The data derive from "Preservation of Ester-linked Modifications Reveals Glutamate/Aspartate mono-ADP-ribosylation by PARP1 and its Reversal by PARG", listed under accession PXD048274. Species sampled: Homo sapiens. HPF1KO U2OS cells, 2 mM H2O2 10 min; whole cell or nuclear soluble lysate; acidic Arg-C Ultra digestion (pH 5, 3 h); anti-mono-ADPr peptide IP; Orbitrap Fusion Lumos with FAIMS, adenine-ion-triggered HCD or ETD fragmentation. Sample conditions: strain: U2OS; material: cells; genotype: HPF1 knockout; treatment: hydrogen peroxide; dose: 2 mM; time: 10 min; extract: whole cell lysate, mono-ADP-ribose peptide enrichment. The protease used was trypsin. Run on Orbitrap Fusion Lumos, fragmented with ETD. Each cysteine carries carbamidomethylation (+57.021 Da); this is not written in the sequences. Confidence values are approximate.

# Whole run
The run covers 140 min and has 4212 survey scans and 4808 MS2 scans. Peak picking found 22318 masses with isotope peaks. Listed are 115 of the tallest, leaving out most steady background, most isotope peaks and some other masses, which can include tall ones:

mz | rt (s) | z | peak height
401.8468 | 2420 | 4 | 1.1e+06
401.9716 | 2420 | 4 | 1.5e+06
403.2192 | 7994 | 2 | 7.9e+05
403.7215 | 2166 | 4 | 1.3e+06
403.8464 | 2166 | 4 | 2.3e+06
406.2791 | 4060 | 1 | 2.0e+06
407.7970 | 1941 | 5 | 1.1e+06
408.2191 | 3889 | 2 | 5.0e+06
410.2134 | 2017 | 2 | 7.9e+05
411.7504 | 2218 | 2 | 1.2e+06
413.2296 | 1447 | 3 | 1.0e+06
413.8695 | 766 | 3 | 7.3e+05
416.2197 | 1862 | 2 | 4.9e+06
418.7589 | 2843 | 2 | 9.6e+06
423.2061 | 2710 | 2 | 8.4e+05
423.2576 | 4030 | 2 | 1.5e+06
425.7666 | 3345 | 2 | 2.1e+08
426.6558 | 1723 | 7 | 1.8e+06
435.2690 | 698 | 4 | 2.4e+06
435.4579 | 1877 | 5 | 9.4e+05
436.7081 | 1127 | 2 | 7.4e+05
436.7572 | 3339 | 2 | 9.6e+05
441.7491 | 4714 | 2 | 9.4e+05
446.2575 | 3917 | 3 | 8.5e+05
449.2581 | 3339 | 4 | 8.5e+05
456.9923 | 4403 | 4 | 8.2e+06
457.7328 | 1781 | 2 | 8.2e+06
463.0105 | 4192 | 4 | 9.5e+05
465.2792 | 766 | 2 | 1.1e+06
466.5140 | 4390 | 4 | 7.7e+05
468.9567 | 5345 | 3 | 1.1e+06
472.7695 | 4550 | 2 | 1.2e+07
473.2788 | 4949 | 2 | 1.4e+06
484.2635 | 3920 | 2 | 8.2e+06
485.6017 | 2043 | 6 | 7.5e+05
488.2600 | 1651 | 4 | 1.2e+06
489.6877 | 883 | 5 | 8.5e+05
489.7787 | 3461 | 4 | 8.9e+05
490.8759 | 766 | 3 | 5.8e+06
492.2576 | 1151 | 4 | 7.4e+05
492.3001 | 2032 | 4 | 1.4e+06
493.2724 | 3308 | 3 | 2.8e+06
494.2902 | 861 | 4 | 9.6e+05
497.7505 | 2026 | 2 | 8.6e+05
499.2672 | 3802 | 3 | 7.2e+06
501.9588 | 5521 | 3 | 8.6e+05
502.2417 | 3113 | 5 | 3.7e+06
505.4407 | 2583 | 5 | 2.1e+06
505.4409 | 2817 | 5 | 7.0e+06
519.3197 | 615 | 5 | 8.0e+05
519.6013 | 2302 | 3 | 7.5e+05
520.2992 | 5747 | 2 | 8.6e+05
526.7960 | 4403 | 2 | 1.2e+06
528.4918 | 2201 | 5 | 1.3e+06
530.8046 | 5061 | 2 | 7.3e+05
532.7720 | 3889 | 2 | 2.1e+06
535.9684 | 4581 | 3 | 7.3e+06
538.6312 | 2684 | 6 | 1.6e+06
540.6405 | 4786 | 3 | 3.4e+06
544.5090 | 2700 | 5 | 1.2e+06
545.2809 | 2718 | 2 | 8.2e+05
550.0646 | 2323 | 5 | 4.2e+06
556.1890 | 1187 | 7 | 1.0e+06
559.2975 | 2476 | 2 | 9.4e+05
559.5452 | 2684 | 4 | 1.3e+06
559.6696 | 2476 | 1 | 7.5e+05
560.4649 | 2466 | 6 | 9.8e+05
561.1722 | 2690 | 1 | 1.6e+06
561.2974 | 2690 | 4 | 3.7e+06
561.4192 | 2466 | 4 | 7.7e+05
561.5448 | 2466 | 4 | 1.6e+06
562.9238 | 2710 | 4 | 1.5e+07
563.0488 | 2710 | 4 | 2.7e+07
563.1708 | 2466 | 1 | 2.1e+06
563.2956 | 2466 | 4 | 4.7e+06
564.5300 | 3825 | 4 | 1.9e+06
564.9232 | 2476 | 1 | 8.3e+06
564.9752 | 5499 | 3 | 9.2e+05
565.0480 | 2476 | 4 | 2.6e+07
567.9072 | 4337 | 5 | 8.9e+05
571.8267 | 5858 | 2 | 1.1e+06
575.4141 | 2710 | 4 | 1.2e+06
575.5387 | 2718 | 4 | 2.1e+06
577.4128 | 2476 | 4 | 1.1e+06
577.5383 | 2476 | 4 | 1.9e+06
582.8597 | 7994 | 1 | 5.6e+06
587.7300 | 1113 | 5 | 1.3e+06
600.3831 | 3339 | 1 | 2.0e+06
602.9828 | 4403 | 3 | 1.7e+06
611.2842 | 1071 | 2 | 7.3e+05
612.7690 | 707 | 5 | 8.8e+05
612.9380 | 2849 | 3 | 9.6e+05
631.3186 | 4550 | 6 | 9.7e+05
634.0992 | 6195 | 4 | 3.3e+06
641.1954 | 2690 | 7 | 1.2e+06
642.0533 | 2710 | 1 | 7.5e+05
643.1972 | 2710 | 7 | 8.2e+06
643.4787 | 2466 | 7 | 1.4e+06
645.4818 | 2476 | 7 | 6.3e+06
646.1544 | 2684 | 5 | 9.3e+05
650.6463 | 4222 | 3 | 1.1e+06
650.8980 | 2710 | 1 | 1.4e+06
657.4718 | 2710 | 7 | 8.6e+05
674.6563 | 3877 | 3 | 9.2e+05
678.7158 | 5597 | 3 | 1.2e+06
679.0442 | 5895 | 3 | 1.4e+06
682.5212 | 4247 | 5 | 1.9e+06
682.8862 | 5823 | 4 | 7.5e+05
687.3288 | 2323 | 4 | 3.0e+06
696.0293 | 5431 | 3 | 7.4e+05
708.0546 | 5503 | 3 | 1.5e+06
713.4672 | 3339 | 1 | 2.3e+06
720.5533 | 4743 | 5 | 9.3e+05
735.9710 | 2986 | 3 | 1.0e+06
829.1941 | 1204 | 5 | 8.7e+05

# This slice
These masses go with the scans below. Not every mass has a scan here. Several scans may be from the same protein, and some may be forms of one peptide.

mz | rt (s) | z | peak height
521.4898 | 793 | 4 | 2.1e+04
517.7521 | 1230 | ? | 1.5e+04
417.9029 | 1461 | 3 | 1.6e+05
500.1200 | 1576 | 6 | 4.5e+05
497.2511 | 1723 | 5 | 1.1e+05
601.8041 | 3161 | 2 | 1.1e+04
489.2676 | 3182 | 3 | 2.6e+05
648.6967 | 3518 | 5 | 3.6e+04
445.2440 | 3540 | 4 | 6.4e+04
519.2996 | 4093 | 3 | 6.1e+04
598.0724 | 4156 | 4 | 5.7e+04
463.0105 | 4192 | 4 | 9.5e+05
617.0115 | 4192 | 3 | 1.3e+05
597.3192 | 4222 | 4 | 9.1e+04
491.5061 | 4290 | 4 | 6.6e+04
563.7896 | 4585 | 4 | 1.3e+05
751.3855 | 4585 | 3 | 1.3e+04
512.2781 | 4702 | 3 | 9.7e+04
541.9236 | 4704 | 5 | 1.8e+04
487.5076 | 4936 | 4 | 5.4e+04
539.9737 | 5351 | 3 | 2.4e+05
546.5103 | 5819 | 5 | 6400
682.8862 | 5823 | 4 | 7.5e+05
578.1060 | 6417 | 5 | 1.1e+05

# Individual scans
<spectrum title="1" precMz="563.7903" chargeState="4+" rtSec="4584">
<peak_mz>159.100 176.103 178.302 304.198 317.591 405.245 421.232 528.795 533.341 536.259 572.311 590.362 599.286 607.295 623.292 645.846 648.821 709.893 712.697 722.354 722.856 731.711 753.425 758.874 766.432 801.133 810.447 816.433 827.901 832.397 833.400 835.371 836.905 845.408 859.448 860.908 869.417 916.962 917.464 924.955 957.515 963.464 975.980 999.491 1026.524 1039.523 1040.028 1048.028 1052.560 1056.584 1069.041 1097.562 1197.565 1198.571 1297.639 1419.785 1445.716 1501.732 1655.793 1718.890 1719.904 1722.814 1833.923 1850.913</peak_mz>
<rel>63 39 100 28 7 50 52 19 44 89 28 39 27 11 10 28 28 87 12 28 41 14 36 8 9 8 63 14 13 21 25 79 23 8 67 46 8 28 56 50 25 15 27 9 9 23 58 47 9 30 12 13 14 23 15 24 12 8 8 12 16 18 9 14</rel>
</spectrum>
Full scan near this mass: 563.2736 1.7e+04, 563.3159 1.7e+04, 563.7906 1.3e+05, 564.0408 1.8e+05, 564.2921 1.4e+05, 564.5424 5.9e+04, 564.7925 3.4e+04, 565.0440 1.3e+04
Rank 1: TGKTKGYGFVSFKDPSDYVR - very strong, 99%
Explained peaks: 159.100 z1 | 176.103 c2 | 304.198 c3 | 405.245 c4 | 421.232 z3 | 528.795 c10²⁺ | 533.341 c5 | 536.259 z4 | 572.311 c11²⁺ | 590.362 c6 | 599.286 z10²⁺ | 623.292 z5 | 645.846 c12²⁺ | 648.821 z11²⁺ | 709.893 c13²⁺ | 722.354 z12²⁺ | 722.856 z12²⁺+i | 753.425 c7 | 810.447 c8 | 832.397 z14²⁺ | 835.371 z7 | 859.448 c16²⁺ | 860.908 z15²⁺ | 916.962 c17²⁺ | 917.464 c17²⁺+i | 924.955 z16²⁺ | 957.515 c9 | 963.464 z8 | 1039.523 z18²⁺ | 1048.028 c19²⁺ | 1056.584 c10 | 1197.565 z10 | 1198.571 z10+H | 1297.639 z11+H | 1501.732 z13+H

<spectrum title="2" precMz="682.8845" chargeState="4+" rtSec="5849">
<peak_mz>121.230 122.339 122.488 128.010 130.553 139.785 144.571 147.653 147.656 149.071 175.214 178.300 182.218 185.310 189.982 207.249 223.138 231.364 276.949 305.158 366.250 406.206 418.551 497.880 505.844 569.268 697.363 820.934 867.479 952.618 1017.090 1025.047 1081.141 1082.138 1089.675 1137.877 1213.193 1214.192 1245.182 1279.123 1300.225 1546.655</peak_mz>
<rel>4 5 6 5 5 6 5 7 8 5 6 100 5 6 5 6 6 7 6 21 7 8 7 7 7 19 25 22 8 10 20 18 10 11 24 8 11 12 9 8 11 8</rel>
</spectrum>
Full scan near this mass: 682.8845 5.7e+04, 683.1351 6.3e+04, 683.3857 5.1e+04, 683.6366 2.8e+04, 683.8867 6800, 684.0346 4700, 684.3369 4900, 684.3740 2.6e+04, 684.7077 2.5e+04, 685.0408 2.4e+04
Rank 1: LLLPGELAKHAVSEGTKAVTKYTSSK - strong, 90%
Explained peaks: 305.158 z3 | 406.206 z4 | 569.268 z5 | 697.363 z6 | 820.934 z16²⁺ | 952.618 c9 | 1017.090 c20²⁺ | 1081.141 c21²⁺ | 1089.675 c10 | 1213.193 c23²⁺ | 1300.225 c25²⁺

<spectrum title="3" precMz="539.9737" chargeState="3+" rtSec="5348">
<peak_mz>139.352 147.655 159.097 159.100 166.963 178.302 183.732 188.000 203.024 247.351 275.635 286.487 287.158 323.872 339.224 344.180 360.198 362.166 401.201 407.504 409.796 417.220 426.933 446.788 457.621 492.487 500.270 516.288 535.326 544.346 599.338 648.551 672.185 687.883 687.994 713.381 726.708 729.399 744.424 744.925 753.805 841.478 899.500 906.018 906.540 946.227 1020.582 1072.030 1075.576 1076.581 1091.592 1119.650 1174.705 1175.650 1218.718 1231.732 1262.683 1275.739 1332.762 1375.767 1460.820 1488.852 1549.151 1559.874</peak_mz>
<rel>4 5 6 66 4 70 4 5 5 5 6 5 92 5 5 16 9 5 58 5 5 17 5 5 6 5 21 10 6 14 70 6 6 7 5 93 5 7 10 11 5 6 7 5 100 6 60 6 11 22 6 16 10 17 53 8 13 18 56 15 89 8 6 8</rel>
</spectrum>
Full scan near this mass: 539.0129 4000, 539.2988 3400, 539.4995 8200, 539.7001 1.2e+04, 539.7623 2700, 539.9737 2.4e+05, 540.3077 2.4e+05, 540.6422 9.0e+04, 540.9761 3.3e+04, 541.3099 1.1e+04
Rank 1: NLLSVAYKNVVGGQR - very strong, 99%
Explained peaks: 159.100 z1 | 287.158 z2 | 344.180 z3 | 360.198 y3 | 401.201 z4 | 417.220 y4 | 500.270 z5 | 516.288 y5 | 544.346 c5 | 599.338 z6 | 687.883 z13²⁺ | 713.381 z7 | 729.399 y7 | 744.424 z14²⁺ | 744.925 z14²⁺+i | 841.478 z8 | 906.540 c8 | 1020.582 c9 | 1075.576 z10 | 1076.581 z10+H | 1091.592 y10 | 1119.650 c10 | 1175.650 z11+H | 1218.718 c11 | 1262.683 z12+H | 1275.739 c12 | 1332.762 c13 | 1375.767 z13+H | 1460.820 c14 | 1488.852 z14+H

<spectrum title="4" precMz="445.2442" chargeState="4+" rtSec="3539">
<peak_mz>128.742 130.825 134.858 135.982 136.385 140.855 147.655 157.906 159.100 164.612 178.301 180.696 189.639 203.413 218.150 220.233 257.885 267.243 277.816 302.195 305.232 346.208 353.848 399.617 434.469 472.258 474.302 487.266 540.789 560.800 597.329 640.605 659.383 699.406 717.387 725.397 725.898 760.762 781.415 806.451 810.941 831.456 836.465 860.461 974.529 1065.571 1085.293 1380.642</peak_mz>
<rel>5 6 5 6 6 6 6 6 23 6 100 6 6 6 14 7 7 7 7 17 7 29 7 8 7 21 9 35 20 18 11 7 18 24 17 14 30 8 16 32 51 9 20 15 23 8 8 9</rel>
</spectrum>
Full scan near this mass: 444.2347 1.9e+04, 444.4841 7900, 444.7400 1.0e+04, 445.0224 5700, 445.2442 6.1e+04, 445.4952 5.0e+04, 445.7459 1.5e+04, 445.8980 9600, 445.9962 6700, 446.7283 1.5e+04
Rank 1: TVQKQGFHHLWLQR - very strong, 99%
Explained peaks: 159.100 z1 | 218.150 c2 | 346.208 c3 | 472.258 c8²⁺ | 474.302 c4 | 487.266 z7²⁺ | 540.789 c9²⁺ | 560.800 z8²⁺ | 597.329 c10²⁺ | 659.383 c6 | 699.406 z5 | 717.387 z11²⁺ | 781.415 z12²⁺ | 806.451 c7 | 810.941 c13²⁺ | 836.465 z6 | 974.529 z7+H

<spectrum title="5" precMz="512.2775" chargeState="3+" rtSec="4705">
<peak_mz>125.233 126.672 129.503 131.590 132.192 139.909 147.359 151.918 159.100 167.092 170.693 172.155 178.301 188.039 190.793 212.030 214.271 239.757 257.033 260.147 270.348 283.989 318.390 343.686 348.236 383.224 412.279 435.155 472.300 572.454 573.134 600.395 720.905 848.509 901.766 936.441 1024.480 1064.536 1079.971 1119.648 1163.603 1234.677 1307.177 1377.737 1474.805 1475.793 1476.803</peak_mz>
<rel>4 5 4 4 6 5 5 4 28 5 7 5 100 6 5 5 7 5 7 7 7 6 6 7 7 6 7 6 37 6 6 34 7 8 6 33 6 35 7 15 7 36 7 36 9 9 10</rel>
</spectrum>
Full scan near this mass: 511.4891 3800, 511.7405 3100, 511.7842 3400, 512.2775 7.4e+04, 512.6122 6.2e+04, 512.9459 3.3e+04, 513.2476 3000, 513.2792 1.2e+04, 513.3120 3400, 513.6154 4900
Rank 1: AVDDGVNTFKVLTR - strong, 90%
Explained peaks: 159.100 z1 | 260.147 z2 | 472.300 z4 | 600.395 z5 | 848.509 z7 | 936.441 c9 | 1064.536 c10 | 1119.648 z10+H | 1163.603 c11 | 1234.677 z11+H | 1377.737 c13

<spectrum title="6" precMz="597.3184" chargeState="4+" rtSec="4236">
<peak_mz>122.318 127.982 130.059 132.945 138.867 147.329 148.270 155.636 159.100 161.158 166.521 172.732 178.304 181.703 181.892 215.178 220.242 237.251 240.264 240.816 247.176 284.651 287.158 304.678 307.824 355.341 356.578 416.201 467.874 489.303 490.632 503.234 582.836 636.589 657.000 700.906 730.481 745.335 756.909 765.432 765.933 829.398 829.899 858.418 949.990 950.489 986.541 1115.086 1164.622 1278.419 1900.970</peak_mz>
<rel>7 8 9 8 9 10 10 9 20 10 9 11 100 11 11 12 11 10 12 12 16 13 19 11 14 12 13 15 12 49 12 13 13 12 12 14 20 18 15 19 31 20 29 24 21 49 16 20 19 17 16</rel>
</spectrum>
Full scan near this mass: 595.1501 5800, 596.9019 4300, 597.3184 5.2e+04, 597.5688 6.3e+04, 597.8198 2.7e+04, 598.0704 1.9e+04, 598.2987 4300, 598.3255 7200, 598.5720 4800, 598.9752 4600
Rank 1: TKLELKAKDLQDELAGNSEQR - very strong, 99%
Explained peaks: 159.100 z1 | 247.176 c2 | 287.158 z2 | 416.201 z3 | 489.303 c4 | 503.234 z4 | 700.906 c12²⁺ | 730.481 c6 | 745.335 z7 | 765.432 c13²⁺ | 765.933 c13²⁺+i | 829.398 z15²⁺ | 829.899 z15²⁺+i | 858.418 z8 | 949.990 z17²⁺ | 986.541 c18²⁺ | 1115.086 c20²⁺

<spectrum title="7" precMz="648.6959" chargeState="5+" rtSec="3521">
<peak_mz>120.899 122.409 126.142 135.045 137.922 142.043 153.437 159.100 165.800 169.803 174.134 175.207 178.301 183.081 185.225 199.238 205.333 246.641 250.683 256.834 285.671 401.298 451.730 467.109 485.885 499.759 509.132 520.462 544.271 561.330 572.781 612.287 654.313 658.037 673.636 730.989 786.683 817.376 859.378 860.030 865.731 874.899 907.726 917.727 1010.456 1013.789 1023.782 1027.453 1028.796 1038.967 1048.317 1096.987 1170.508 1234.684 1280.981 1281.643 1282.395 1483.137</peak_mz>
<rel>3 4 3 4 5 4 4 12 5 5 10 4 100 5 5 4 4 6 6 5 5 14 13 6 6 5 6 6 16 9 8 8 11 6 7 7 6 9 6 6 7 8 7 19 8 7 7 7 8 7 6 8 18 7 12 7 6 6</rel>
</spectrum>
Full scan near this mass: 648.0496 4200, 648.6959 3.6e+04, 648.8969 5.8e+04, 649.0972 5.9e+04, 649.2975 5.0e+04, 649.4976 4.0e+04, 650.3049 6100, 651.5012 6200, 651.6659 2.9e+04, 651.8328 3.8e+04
Rank 1: RKVCYYYDGDVGNYYYGQGHPM(+15.99)KPHR - strong, 90%
Explained peaks: 159.100 z1 | 174.134 c1 | 401.298 c3 | 451.730 z7²⁺ | 544.271 z9²⁺ | 561.330 c4 | 572.781 z10²⁺ | 654.313 z11²⁺ | 673.636 z17³⁺ | 730.989 z19³⁺ | 817.376 z13²⁺

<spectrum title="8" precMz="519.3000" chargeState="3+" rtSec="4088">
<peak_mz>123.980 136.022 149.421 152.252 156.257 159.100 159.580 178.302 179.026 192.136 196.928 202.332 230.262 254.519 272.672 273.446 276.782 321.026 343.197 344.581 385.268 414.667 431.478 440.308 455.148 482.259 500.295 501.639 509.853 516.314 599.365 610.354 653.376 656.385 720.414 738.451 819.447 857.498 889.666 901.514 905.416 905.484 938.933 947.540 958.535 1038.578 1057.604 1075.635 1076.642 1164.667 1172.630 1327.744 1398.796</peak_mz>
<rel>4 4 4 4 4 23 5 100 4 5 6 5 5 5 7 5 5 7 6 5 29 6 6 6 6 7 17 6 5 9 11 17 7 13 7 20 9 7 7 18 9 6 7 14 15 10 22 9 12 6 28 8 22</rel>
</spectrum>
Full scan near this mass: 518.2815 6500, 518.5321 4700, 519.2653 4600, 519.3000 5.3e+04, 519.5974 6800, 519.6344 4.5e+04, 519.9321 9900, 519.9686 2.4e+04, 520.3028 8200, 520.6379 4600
Rank 1: TLYSKKYGVDLIR - very strong, 99%
Explained peaks: 159.100 z1 | 385.268 z3 | 482.259 c4 | 500.295 z4 | 516.314 y4 | 599.365 z5 | 610.354 c5 | 656.385 z6 | 738.451 c6 | 819.447 z7 | 901.514 c7 | 947.540 z8 | 958.535 c8 | 1057.604 c9 | 1075.635 z9 | 1076.642 z9+H | 1172.630 c10 | 1398.796 c12

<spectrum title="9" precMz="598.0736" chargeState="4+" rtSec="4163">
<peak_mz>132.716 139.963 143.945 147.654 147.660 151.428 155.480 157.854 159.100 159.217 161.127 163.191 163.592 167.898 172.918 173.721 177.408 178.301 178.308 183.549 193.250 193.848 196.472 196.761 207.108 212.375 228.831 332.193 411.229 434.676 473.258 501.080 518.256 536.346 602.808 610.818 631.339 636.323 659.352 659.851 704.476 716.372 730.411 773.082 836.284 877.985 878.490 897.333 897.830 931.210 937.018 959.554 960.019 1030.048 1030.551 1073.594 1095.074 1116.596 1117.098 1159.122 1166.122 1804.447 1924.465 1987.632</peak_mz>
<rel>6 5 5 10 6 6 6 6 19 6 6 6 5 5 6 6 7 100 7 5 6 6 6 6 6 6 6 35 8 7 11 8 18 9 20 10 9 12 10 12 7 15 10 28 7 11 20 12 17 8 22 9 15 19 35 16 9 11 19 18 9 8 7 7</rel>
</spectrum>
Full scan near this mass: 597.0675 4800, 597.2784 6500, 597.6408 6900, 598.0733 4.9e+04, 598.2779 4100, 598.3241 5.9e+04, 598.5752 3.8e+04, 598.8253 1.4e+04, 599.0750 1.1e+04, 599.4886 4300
Rank 1: GKEDALVTKNLVPGESVYGEKR - strong, 90%
Explained peaks: 159.100 z1 | 332.193 c3 | 473.258 z4 | 518.256 c5 | 602.808 z11²⁺ | 631.339 c6 | 636.323 z5 | 659.352 z12²⁺ | 659.851 z12²⁺+i | 716.372 z13²⁺ | 730.411 c7 | 877.985 c17²⁺ | 878.490 c17²⁺+i | 937.018 z17²⁺ | 959.554 c9 | 1030.048 z19²⁺ | 1030.551 z19²⁺+i | 1073.594 c10 | 1116.596 c21²⁺ | 1117.098 c21²⁺+i

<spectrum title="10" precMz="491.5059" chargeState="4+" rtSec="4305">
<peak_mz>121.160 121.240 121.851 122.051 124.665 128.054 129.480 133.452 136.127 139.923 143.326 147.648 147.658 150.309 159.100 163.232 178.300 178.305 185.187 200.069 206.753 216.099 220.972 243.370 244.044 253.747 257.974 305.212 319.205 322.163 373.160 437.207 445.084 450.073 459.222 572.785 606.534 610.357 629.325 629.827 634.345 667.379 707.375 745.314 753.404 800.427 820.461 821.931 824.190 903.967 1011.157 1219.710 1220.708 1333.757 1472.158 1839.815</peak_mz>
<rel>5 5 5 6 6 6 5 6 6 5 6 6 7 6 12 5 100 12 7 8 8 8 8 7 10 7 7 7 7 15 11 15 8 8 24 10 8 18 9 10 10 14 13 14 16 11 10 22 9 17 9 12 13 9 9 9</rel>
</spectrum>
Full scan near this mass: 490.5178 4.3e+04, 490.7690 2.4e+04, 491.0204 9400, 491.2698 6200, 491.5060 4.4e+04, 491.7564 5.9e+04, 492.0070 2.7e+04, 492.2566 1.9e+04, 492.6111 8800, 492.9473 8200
Rank 1: TLM(+15.99)ALGSLAVTKNDGHYR - strong, 90%
Explained peaks: 159.100 z1 | 322.163 z2 | 373.160 z6²⁺ | 437.207 z7²⁺ | 459.222 z3 | 572.785 z10²⁺ | 610.357 c12²⁺ | 629.325 z11²⁺ | 629.827 z11²⁺+i | 667.379 c13²⁺ | 707.375 c7 | 745.314 z6 | 753.404 c15²⁺ | 820.461 c8 | 821.931 c16²⁺ | 1219.710 c12 | 1220.708 c12+i | 1333.757 c13

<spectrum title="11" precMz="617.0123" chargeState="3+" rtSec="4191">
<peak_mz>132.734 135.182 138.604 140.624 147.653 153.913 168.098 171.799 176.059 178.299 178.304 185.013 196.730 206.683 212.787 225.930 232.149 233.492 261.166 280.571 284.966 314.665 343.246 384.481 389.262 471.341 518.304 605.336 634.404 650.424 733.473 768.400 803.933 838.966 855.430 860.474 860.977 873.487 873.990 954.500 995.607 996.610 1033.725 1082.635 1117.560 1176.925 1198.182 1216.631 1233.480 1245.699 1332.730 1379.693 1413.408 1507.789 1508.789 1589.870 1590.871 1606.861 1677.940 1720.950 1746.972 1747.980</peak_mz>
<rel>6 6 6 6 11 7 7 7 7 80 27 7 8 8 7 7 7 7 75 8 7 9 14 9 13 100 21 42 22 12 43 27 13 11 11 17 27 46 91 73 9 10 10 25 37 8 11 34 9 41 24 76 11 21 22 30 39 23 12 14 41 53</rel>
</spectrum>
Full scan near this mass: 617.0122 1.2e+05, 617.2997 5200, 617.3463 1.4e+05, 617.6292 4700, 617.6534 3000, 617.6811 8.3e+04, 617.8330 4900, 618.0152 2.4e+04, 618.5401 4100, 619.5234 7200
Rank 1: SRKESYSVYVYKVLK - very strong, 99%
Explained peaks: 261.166 c2 | 343.246 z3 | 389.262 c3 | 471.341 z4 | 518.304 c4 | 605.336 c5 | 634.404 z5 | 650.424 y5 | 733.473 z6 | 768.400 c6 | 803.933 c13²⁺ | 855.430 c7 | 860.474 c14²⁺ | 860.977 c14²⁺+i | 873.487 z14²⁺ | 873.990 z14²⁺+i | 954.500 c8 | 995.607 z8 | 996.610 z8+H | 1082.635 z9 | 1117.560 c9 | 1216.631 c10 | 1245.699 z10 | 1332.730 z11 | 1379.693 c11 | 1507.789 c12 | 1508.789 c12+i | 1589.870 z13 | 1590.871 z13+H | 1606.861 c13 | 1746.972 z14+H | 1747.980 z14+H+i

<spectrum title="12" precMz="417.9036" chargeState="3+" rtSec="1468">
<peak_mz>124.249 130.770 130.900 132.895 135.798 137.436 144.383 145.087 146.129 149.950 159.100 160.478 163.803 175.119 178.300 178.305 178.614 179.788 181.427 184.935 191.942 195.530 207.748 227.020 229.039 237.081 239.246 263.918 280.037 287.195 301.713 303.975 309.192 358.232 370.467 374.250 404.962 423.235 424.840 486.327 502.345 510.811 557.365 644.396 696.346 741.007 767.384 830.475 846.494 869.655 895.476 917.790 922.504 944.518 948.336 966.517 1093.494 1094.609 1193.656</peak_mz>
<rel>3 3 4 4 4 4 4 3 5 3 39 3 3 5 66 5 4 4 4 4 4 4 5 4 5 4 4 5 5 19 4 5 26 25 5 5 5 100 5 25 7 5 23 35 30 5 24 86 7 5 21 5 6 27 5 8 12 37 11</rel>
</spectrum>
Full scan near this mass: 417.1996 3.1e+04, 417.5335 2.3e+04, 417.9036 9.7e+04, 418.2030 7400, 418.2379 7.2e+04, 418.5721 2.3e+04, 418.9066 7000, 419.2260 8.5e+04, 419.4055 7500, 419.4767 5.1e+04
Rank 1: KYNWSAKAKR - very strong, 99%
Explained peaks: 146.129 c1 | 159.100 z1 | 175.119 y1 | 287.195 z2 | 309.192 c2 | 358.232 z3 | 374.250 y3 | 423.235 c3 | 486.327 z4 | 502.345 y4 | 557.365 z5 | 644.396 z6 | 696.346 c5 | 767.384 c6 | 830.475 z7 | 846.494 y7 | 895.476 c7 | 944.518 z8 | 966.517 c8 | 1094.609 c9

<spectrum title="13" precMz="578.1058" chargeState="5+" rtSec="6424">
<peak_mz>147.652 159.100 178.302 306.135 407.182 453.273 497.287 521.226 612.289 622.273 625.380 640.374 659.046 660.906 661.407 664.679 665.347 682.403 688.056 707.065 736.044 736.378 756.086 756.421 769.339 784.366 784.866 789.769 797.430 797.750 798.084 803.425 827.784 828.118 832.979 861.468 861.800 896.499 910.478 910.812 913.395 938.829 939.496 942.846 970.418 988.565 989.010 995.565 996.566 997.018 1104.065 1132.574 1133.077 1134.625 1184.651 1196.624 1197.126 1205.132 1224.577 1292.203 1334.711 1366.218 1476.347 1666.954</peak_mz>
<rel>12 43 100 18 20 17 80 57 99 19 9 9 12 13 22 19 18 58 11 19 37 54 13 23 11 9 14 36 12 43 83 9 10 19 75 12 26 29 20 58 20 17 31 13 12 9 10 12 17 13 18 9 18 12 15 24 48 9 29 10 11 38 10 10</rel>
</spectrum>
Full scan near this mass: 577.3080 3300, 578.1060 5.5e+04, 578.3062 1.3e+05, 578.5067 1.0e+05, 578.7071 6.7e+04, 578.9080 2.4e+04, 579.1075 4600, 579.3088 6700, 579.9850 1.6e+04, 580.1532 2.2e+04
Rank 1: GFFKKGDVVIVLTGWRPGSGFTNTM(+15.99)R - very strong, 99%
Explained peaks: 159.100 z1 | 306.135 z2 | 407.182 z3 | 497.287 c4 | 521.226 z4 | 612.289 z11²⁺ | 622.273 z5 | 625.380 c5 | 659.046 c18³⁺ | 660.906 c12²⁺ | 664.679 z18³⁺ | 682.403 c6 | 688.056 c19³⁺ | 707.065 c20³⁺ | 736.044 z20³⁺ | 736.378 z20³⁺+i | 756.086 c21³⁺ | 756.421 c21³⁺+i | 769.339 z6 | 784.366 z14²⁺ | 784.866 z14²⁺+i | 789.769 c22³⁺ | 797.430 c7 | 797.750 z22³⁺ | 798.084 z22³⁺+i | 827.784 c23³⁺ | 828.118 c23³⁺+i | 832.979 c15²⁺ | 861.468 c24³⁺ | 861.800 c24³⁺+i | 896.499 c8 | 910.478 c25³⁺ | 910.812 c25³⁺+i | 913.395 z8 | 970.418 z9 | 995.565 c9 | 1224.577 z11+H

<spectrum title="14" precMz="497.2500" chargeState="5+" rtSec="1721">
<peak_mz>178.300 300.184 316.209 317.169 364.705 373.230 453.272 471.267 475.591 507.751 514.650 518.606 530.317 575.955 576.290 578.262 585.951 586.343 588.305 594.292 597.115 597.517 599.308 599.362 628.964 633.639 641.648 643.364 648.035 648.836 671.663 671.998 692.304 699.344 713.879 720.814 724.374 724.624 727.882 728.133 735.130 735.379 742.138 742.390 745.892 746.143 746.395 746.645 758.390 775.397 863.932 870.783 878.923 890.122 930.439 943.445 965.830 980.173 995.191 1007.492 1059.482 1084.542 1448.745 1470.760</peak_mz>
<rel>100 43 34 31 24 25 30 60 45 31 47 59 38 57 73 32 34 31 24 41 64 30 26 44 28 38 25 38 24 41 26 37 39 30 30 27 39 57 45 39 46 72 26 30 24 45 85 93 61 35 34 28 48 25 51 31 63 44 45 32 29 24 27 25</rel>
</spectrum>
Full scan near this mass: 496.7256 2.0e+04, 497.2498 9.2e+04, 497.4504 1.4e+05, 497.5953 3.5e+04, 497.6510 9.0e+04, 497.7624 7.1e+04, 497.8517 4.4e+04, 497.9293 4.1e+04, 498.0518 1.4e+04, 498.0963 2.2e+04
Rank 1: unknown

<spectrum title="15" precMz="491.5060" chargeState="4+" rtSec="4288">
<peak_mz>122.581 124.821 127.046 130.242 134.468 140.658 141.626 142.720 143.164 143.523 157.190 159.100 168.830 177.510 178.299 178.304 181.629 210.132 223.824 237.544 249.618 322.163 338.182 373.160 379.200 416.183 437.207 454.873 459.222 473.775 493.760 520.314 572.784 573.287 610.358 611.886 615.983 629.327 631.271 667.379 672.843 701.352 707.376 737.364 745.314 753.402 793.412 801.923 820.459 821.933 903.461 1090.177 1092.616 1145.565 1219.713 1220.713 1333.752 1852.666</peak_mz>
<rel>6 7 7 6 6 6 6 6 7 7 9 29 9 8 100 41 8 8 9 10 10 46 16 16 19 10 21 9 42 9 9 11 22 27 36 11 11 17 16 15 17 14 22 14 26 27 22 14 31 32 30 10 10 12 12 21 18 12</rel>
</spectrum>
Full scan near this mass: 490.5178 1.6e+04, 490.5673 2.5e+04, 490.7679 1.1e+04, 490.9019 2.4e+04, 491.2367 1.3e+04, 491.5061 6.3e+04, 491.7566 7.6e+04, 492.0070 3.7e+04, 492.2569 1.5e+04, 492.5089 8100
Same precursor as scan 10 and at about the same time. Recurring here: that scan's z1, z2, z3, z6, z6²⁺, z7²⁺, z10²⁺ and z11²⁺.
Rank 1: TLM(+15.99)ALGSLAVTKNDGHYR - very strong, 99%
Explained peaks: 159.100 z1 | 322.163 z2 | 338.182 y2 | 373.160 z6²⁺ | 379.200 c3 | 437.207 z7²⁺ | 459.222 z3 | 572.784 z10²⁺ | 573.287 z10²⁺+i | 610.358 c12²⁺ | 615.983 z17³⁺ | 629.327 z11²⁺ | 631.271 z5 | 667.379 c13²⁺ | 672.843 z12²⁺ | 701.352 z13²⁺ | 707.376 c7 | 745.314 z6 | 753.402 c15²⁺ | 793.412 z15²⁺ | 820.459 c8 | 821.933 c16²⁺ | 903.461 c17²⁺ | 1145.565 z10+H | 1219.713 c12 | 1333.752 c13

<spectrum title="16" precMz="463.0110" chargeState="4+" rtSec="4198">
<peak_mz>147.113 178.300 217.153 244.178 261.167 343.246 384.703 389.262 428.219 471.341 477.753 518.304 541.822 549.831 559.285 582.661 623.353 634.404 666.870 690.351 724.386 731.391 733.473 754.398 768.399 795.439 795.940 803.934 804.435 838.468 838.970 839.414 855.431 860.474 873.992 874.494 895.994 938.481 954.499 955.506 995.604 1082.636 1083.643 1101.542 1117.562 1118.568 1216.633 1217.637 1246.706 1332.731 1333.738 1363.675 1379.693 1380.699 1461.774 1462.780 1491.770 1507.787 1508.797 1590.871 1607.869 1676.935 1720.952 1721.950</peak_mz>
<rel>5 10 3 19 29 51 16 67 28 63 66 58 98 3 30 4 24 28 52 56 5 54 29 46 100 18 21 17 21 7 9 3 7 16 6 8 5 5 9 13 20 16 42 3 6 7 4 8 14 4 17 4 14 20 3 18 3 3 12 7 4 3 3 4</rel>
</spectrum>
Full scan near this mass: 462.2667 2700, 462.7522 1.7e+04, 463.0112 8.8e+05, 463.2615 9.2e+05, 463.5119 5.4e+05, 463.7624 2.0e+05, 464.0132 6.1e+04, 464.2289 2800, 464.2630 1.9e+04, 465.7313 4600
The same neutral mass as scan 11, at another charge and at about the same time. Shared peaks include scan 11's c14²⁺, z3, z4, z5, z6, z8, z9 and z11.
Rank 1: SRKESYSVYVYKVLK - very strong, 99%
Explained peaks: 147.113 y1 | 244.178 z2 | 261.167 c2 | 343.246 z3 | 384.703 c6²⁺ | 389.262 c3 | 428.219 c7²⁺ | 471.341 z4 | 477.753 c8²⁺ | 518.304 c4 | 541.822 z9²⁺ | 559.285 c9²⁺ | 582.661 z14³⁺ | 623.353 z10²⁺ | 634.404 z5 | 666.870 z11²⁺ | 690.351 c11²⁺ | 731.391 z12²⁺ | 733.473 z6 | 754.398 c12²⁺ | 768.399 c6 | 795.439 z13²⁺ | 795.940 z13²⁺+i | 803.934 c13²⁺ | 804.435 c13²⁺+i | 855.431 c7 | 860.474 c14²⁺ | 954.499 c8 | 995.604 z8 | 1082.636 z9 | 1083.643 z9+H | 1117.562 c9 | 1118.568 c9+i | 1216.633 c10 | 1246.706 z10+H | 1332.731 z11 | 1333.738 z11+H | 1379.693 c11 | 1380.699 c11+i | 1461.774 z12 | 1462.780 z12+H | 1507.787 c12 | 1590.871 z13+H

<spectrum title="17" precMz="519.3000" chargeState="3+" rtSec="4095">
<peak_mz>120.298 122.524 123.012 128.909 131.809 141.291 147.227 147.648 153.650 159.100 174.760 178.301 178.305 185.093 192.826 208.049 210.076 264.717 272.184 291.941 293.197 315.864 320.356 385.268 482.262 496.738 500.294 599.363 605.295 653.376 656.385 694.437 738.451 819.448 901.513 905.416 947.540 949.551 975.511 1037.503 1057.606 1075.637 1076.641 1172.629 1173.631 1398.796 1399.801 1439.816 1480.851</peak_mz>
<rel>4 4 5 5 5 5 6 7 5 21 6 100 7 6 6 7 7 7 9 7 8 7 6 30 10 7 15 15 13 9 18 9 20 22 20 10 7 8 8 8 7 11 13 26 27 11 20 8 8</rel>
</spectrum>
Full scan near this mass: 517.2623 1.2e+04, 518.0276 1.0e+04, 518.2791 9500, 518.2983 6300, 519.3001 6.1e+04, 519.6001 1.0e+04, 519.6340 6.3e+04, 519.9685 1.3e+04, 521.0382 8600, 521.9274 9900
The same precursor as scan 8 and at about the same time. Recurring here: that scan's z1, z3, z4, z5, z6, z7, z8 and z9.
Rank 1: TLYSKKYGVDLIR - very strong, 99%
Explained peaks: 159.100 z1 | 272.184 z2 | 385.268 z3 | 482.262 c4 | 500.294 z4 | 599.363 z5 | 656.385 z6 | 738.451 c6 | 819.448 z7 | 901.513 c7 | 947.540 z8 | 1057.606 c9 | 1075.637 z9 | 1076.641 z9+H | 1172.629 c10 | 1173.631 c10+i | 1398.796 c12 | 1439.816 z12+H

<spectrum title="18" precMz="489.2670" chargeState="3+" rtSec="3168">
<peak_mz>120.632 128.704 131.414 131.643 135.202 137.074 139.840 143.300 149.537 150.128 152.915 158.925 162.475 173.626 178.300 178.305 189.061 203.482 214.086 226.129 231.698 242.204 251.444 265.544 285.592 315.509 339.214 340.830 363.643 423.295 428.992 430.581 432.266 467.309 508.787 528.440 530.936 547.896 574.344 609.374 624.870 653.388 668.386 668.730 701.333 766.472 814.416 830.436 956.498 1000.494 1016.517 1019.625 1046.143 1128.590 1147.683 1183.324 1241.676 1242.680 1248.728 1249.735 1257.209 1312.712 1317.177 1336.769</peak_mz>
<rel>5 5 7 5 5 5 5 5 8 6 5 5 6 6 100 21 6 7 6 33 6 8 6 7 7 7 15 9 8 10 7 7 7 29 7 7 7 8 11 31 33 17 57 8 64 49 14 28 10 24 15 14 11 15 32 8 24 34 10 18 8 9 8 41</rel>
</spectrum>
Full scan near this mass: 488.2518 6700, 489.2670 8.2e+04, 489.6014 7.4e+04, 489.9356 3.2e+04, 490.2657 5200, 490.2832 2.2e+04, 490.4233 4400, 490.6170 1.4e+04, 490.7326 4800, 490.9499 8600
Rank 1: HALKWIRPQTSE - very strong, 99%
Explained peaks: 226.129 c2 | 339.214 c3 | 467.309 c4 | 574.344 c9²⁺ | 624.870 c10²⁺ | 653.388 c5 | 668.386 c11²⁺ | 701.333 z6 | 766.472 c6 | 814.416 z7 | 830.436 y7 | 1000.494 z8 | 1016.517 y8 | 1019.625 c8 | 1128.590 z9 | 1147.683 c9 | 1241.676 z10 | 1242.680 z10+H | 1248.728 c10 | 1312.712 z11

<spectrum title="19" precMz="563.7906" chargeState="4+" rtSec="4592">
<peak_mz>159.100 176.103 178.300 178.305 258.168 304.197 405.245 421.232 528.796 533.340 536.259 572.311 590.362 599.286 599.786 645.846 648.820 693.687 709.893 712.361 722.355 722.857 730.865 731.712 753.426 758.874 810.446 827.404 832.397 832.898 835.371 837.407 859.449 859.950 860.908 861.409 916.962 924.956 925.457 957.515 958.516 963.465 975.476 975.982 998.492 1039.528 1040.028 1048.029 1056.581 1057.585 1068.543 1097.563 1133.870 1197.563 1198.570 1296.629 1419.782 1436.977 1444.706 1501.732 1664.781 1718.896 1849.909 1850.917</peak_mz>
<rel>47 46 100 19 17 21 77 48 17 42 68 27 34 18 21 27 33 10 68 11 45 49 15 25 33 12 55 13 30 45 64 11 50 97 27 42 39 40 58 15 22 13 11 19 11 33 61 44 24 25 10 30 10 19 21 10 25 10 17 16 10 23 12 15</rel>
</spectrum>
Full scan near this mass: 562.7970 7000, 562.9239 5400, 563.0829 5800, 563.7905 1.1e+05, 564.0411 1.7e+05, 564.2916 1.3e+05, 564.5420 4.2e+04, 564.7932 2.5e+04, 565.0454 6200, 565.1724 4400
Same precursor as scan 1 and at about the same time. Recurring here: scan 1's z10, z10²⁺, z11²⁺, z12²⁺, z14²⁺, z15²⁺, z16²⁺ and z18²⁺.
Rank 1: TGKTKGYGFVSFKDPSDYVR - very strong, 99%
Explained peaks: 159.100 z1 | 176.103 c2 | 258.168 z2 | 304.197 c3 | 405.245 c4 | 421.232 z3 | 528.796 c10²⁺ | 533.340 c5 | 536.259 z4 | 572.311 c11²⁺ | 590.362 c6 | 599.286 z10²⁺ | 599.786 z10²⁺+i | 645.846 c12²⁺ | 648.820 z11²⁺ | 709.893 c13²⁺ | 712.361 z19³⁺ | 722.355 z12²⁺ | 722.857 z12²⁺+i | 753.426 c7 | 810.446 c8 | 832.397 z14²⁺ | 832.898 z14²⁺+i | 835.371 z7 | 859.449 c16²⁺ | 859.950 c16²⁺+i | 860.908 z15²⁺ | 861.409 z15²⁺+i | 916.962 c17²⁺ | 924.956 z16²⁺ | 925.457 z16²⁺+i | 957.515 c9 | 963.465 z8 | 975.476 z17²⁺ | 975.982 z17²⁺+i | 998.492 c18²⁺ | 1039.528 z18²⁺ | 1040.028 z18²⁺+i | 1048.029 c19²⁺ | 1056.581 c10 | 1057.585 c10+i | 1197.563 z10 | 1198.570 z10+H | 1296.629 z11 | 1444.706 z12+H | 1501.732 z13+H | 1849.909 z16+H | 1850.917 z16+H+i

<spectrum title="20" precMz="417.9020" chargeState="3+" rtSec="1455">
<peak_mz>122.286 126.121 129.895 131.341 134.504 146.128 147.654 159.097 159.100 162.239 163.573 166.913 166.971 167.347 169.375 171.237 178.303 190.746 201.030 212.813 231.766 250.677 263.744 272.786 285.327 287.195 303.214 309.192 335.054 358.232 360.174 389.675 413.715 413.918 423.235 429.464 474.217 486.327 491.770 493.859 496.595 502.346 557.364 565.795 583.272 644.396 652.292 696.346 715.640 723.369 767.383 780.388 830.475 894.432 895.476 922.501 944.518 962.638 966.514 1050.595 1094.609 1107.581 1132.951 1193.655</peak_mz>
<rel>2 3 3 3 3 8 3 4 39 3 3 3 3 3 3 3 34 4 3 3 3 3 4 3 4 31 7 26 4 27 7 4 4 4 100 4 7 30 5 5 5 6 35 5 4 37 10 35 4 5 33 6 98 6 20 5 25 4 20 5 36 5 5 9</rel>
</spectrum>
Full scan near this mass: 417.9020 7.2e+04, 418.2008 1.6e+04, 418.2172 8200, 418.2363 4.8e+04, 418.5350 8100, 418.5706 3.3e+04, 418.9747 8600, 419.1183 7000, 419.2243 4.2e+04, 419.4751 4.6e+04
The same precursor as scan 12 and at about the same time. Recurring here: that scan's z1, z2, z3, z4, z5, z6, z7 and z8.
Rank 1: KYNWSAKAKR - very strong, 99%
Explained peaks: 146.128 c1 | 159.100 z1 | 287.195 z2 | 303.214 y2 | 309.192 c2 | 358.232 z3 | 423.235 c3 | 486.327 z4 | 502.346 y4 | 557.364 z5 | 644.396 z6 | 696.346 c5 | 767.383 c6 | 830.475 z7 | 895.476 c7 | 944.518 z8 | 966.514 c8 | 1094.609 c9 | 1107.581 z9

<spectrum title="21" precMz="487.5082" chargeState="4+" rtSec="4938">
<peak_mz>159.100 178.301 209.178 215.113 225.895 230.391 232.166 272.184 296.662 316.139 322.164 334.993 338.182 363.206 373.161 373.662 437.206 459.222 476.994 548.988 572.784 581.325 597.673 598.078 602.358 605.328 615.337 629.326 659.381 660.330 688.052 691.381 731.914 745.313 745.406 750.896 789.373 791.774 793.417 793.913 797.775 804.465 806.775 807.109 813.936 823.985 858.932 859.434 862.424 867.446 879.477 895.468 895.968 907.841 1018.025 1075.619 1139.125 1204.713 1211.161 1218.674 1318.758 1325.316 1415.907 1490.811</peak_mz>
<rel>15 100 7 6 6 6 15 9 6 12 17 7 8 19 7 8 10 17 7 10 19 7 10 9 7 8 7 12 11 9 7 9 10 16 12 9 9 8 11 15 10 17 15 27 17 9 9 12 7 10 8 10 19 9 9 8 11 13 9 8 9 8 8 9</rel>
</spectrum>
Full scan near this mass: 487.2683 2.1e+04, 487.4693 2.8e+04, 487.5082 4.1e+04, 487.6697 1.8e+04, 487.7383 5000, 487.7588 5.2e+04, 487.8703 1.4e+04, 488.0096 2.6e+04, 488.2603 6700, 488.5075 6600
Compared with scan 10, this peptide measures about 15.99 Da lighter. Recurring here: that scan's z1, z2, z3, z6, z6²⁺, z7²⁺, z10²⁺ and z11²⁺. Moved by the same mass, divided by the ion's charge: that scan's c7 to 691.381, c8 to 804.465, c12²⁺ to 602.358, c13²⁺ to 659.381, c15²⁺ to 745.406.
Rank 1: TLMALGSLAVTKNDGHYR - very strong, 99%
Explained peaks: 159.100 z1 | 232.166 c2 | 316.139 z5²⁺ | 322.164 z2 | 338.182 y2 | 363.206 c3 | 373.161 z6²⁺ | 437.206 z7²⁺ | 459.222 z3 | 572.784 z10²⁺ | 602.358 c12²⁺ | 629.326 z11²⁺ | 659.381 c13²⁺ | 691.381 c7 | 745.313 z6 | 745.406 c15²⁺ | 793.417 z15²⁺ | 793.913 z15²⁺+i | 804.465 c8 | 813.936 c16²⁺ | 858.932 z16²⁺ | 859.434 z16²⁺+i | 895.468 c17²⁺ | 895.968 c17²⁺+i | 1075.619 c11

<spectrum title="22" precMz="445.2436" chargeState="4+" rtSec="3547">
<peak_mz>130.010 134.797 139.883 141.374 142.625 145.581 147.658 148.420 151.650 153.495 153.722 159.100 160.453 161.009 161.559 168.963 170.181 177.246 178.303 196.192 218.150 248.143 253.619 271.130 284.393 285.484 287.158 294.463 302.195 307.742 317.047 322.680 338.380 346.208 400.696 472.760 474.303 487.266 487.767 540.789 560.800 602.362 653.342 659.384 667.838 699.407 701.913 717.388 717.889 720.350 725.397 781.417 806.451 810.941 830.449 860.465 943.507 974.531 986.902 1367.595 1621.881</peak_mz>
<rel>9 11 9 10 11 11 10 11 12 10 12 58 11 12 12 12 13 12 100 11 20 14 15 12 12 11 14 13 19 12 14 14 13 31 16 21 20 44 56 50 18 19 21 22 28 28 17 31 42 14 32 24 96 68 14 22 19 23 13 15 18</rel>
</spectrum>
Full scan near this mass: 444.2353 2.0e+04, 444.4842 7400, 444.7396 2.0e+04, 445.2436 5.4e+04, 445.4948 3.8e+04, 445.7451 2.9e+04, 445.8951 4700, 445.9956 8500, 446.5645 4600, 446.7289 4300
Same precursor as scan 4 and at about the same time. The peaks in common include that scan's c9²⁺, c13²⁺, z1, z5, z7²⁺, z8²⁺, z11²⁺ and z12²⁺.
Rank 1: TVQKQGFHHLWLQR - very strong, 99%
Explained peaks: 159.100 z1 | 218.150 c2 | 287.158 z2 | 346.208 c3 | 474.303 c4 | 487.266 z7²⁺ | 540.789 c9²⁺ | 560.800 z8²⁺ | 602.362 c5 | 653.342 z10²⁺ | 659.384 c6 | 699.407 z5 | 717.388 z11²⁺ | 717.889 z11²⁺+i | 781.417 z12²⁺ | 806.451 c7 | 810.941 c13²⁺ | 943.507 c8 | 974.531 z7+H

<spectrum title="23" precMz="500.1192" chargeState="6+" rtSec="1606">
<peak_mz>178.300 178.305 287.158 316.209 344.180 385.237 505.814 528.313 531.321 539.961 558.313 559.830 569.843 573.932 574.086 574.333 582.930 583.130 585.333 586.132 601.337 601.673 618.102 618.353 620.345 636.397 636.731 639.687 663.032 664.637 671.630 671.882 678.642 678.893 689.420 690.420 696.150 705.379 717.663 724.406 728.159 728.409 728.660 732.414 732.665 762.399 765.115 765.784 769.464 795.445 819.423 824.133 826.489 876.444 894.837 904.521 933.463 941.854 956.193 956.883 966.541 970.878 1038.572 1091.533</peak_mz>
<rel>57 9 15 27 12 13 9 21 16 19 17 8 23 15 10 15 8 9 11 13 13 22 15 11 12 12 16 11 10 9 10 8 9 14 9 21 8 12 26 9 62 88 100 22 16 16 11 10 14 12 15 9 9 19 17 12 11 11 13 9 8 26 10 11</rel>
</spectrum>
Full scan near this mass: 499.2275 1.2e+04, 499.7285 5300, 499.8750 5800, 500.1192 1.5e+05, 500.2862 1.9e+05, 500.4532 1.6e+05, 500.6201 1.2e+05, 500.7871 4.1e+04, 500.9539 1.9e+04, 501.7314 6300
Rank 1: unidentified

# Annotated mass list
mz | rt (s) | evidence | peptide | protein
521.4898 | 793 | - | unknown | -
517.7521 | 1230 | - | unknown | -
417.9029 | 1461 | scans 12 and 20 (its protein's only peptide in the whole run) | KYNWSAKAKR | RPL37 (rests on one peptide)
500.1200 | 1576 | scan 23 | unknown | -
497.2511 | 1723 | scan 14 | unknown | -
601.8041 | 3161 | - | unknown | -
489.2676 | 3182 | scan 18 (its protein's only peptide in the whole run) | HALKWIRPQTSE | ZC3H14 (rests on one peptide)
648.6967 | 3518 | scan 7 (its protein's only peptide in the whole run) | RKVCYYYDGDVGNYYYGQGHPM(+15.99)KPHR | HDAC1 (rests on one peptide)
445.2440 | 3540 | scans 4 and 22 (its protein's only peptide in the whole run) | TVQKQGFHHLWLQR | UTP4 (rests on one peptide)
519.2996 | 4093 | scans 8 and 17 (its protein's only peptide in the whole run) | TLYSKKYGVDLIR | WDR82 (rests on one peptide)
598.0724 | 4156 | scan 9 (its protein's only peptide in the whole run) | GKEDALVTKNLVPGESVYGEKR | FBL (rests on one peptide)
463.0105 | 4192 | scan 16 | SRKESYSVYVYKVLK | H2BC5 (or a close relative)
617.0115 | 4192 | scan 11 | SRKESYSVYVYKVLK | H2BC5 (or a close relative)
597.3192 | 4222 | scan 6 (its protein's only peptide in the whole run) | TKLELKAKDLQDELAGNSEQR | SMC3 (rests on one peptide)
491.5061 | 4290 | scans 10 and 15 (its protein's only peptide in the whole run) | TLM(+15.99)ALGSLAVTKNDGHYR | TAGLN (rests on one peptide)
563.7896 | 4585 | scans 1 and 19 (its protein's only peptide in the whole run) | TGKTKGYGFVSFKDPSDYVR | RBM42 (rests on one peptide)
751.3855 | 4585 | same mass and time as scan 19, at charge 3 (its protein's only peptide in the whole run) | TGKTKGYGFVSFKDPSDYVR | RBM42 (rests on one peptide)
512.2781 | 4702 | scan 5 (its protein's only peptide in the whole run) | AVDDGVNTFKVLTR | CCT8 (rests on one peptide)
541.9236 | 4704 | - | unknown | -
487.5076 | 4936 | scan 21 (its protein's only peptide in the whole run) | TLMALGSLAVTKNDGHYR | TAGLN (rests on one peptide)
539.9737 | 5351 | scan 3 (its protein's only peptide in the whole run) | NLLSVAYKNVVGGQR | SFN (rests on one peptide)
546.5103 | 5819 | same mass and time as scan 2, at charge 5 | LLLPGELAKHAVSEGTKAVTKYTSSK | H2BC5 (or a close relative)
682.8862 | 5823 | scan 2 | LLLPGELAKHAVSEGTKAVTKYTSSK | H2BC5 (or a close relative)
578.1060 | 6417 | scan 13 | GFFKKGDVVIVLTGWRPGSGFTNTM(+15.99)R | PKM

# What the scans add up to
- Scans 2, 11 and 16: 2 peptides of Histone H2B type 1-D (H2BC5, P58876). These scans cover residues 33-47 and 101-126 of its 126 residues. Each could also come from a close relative.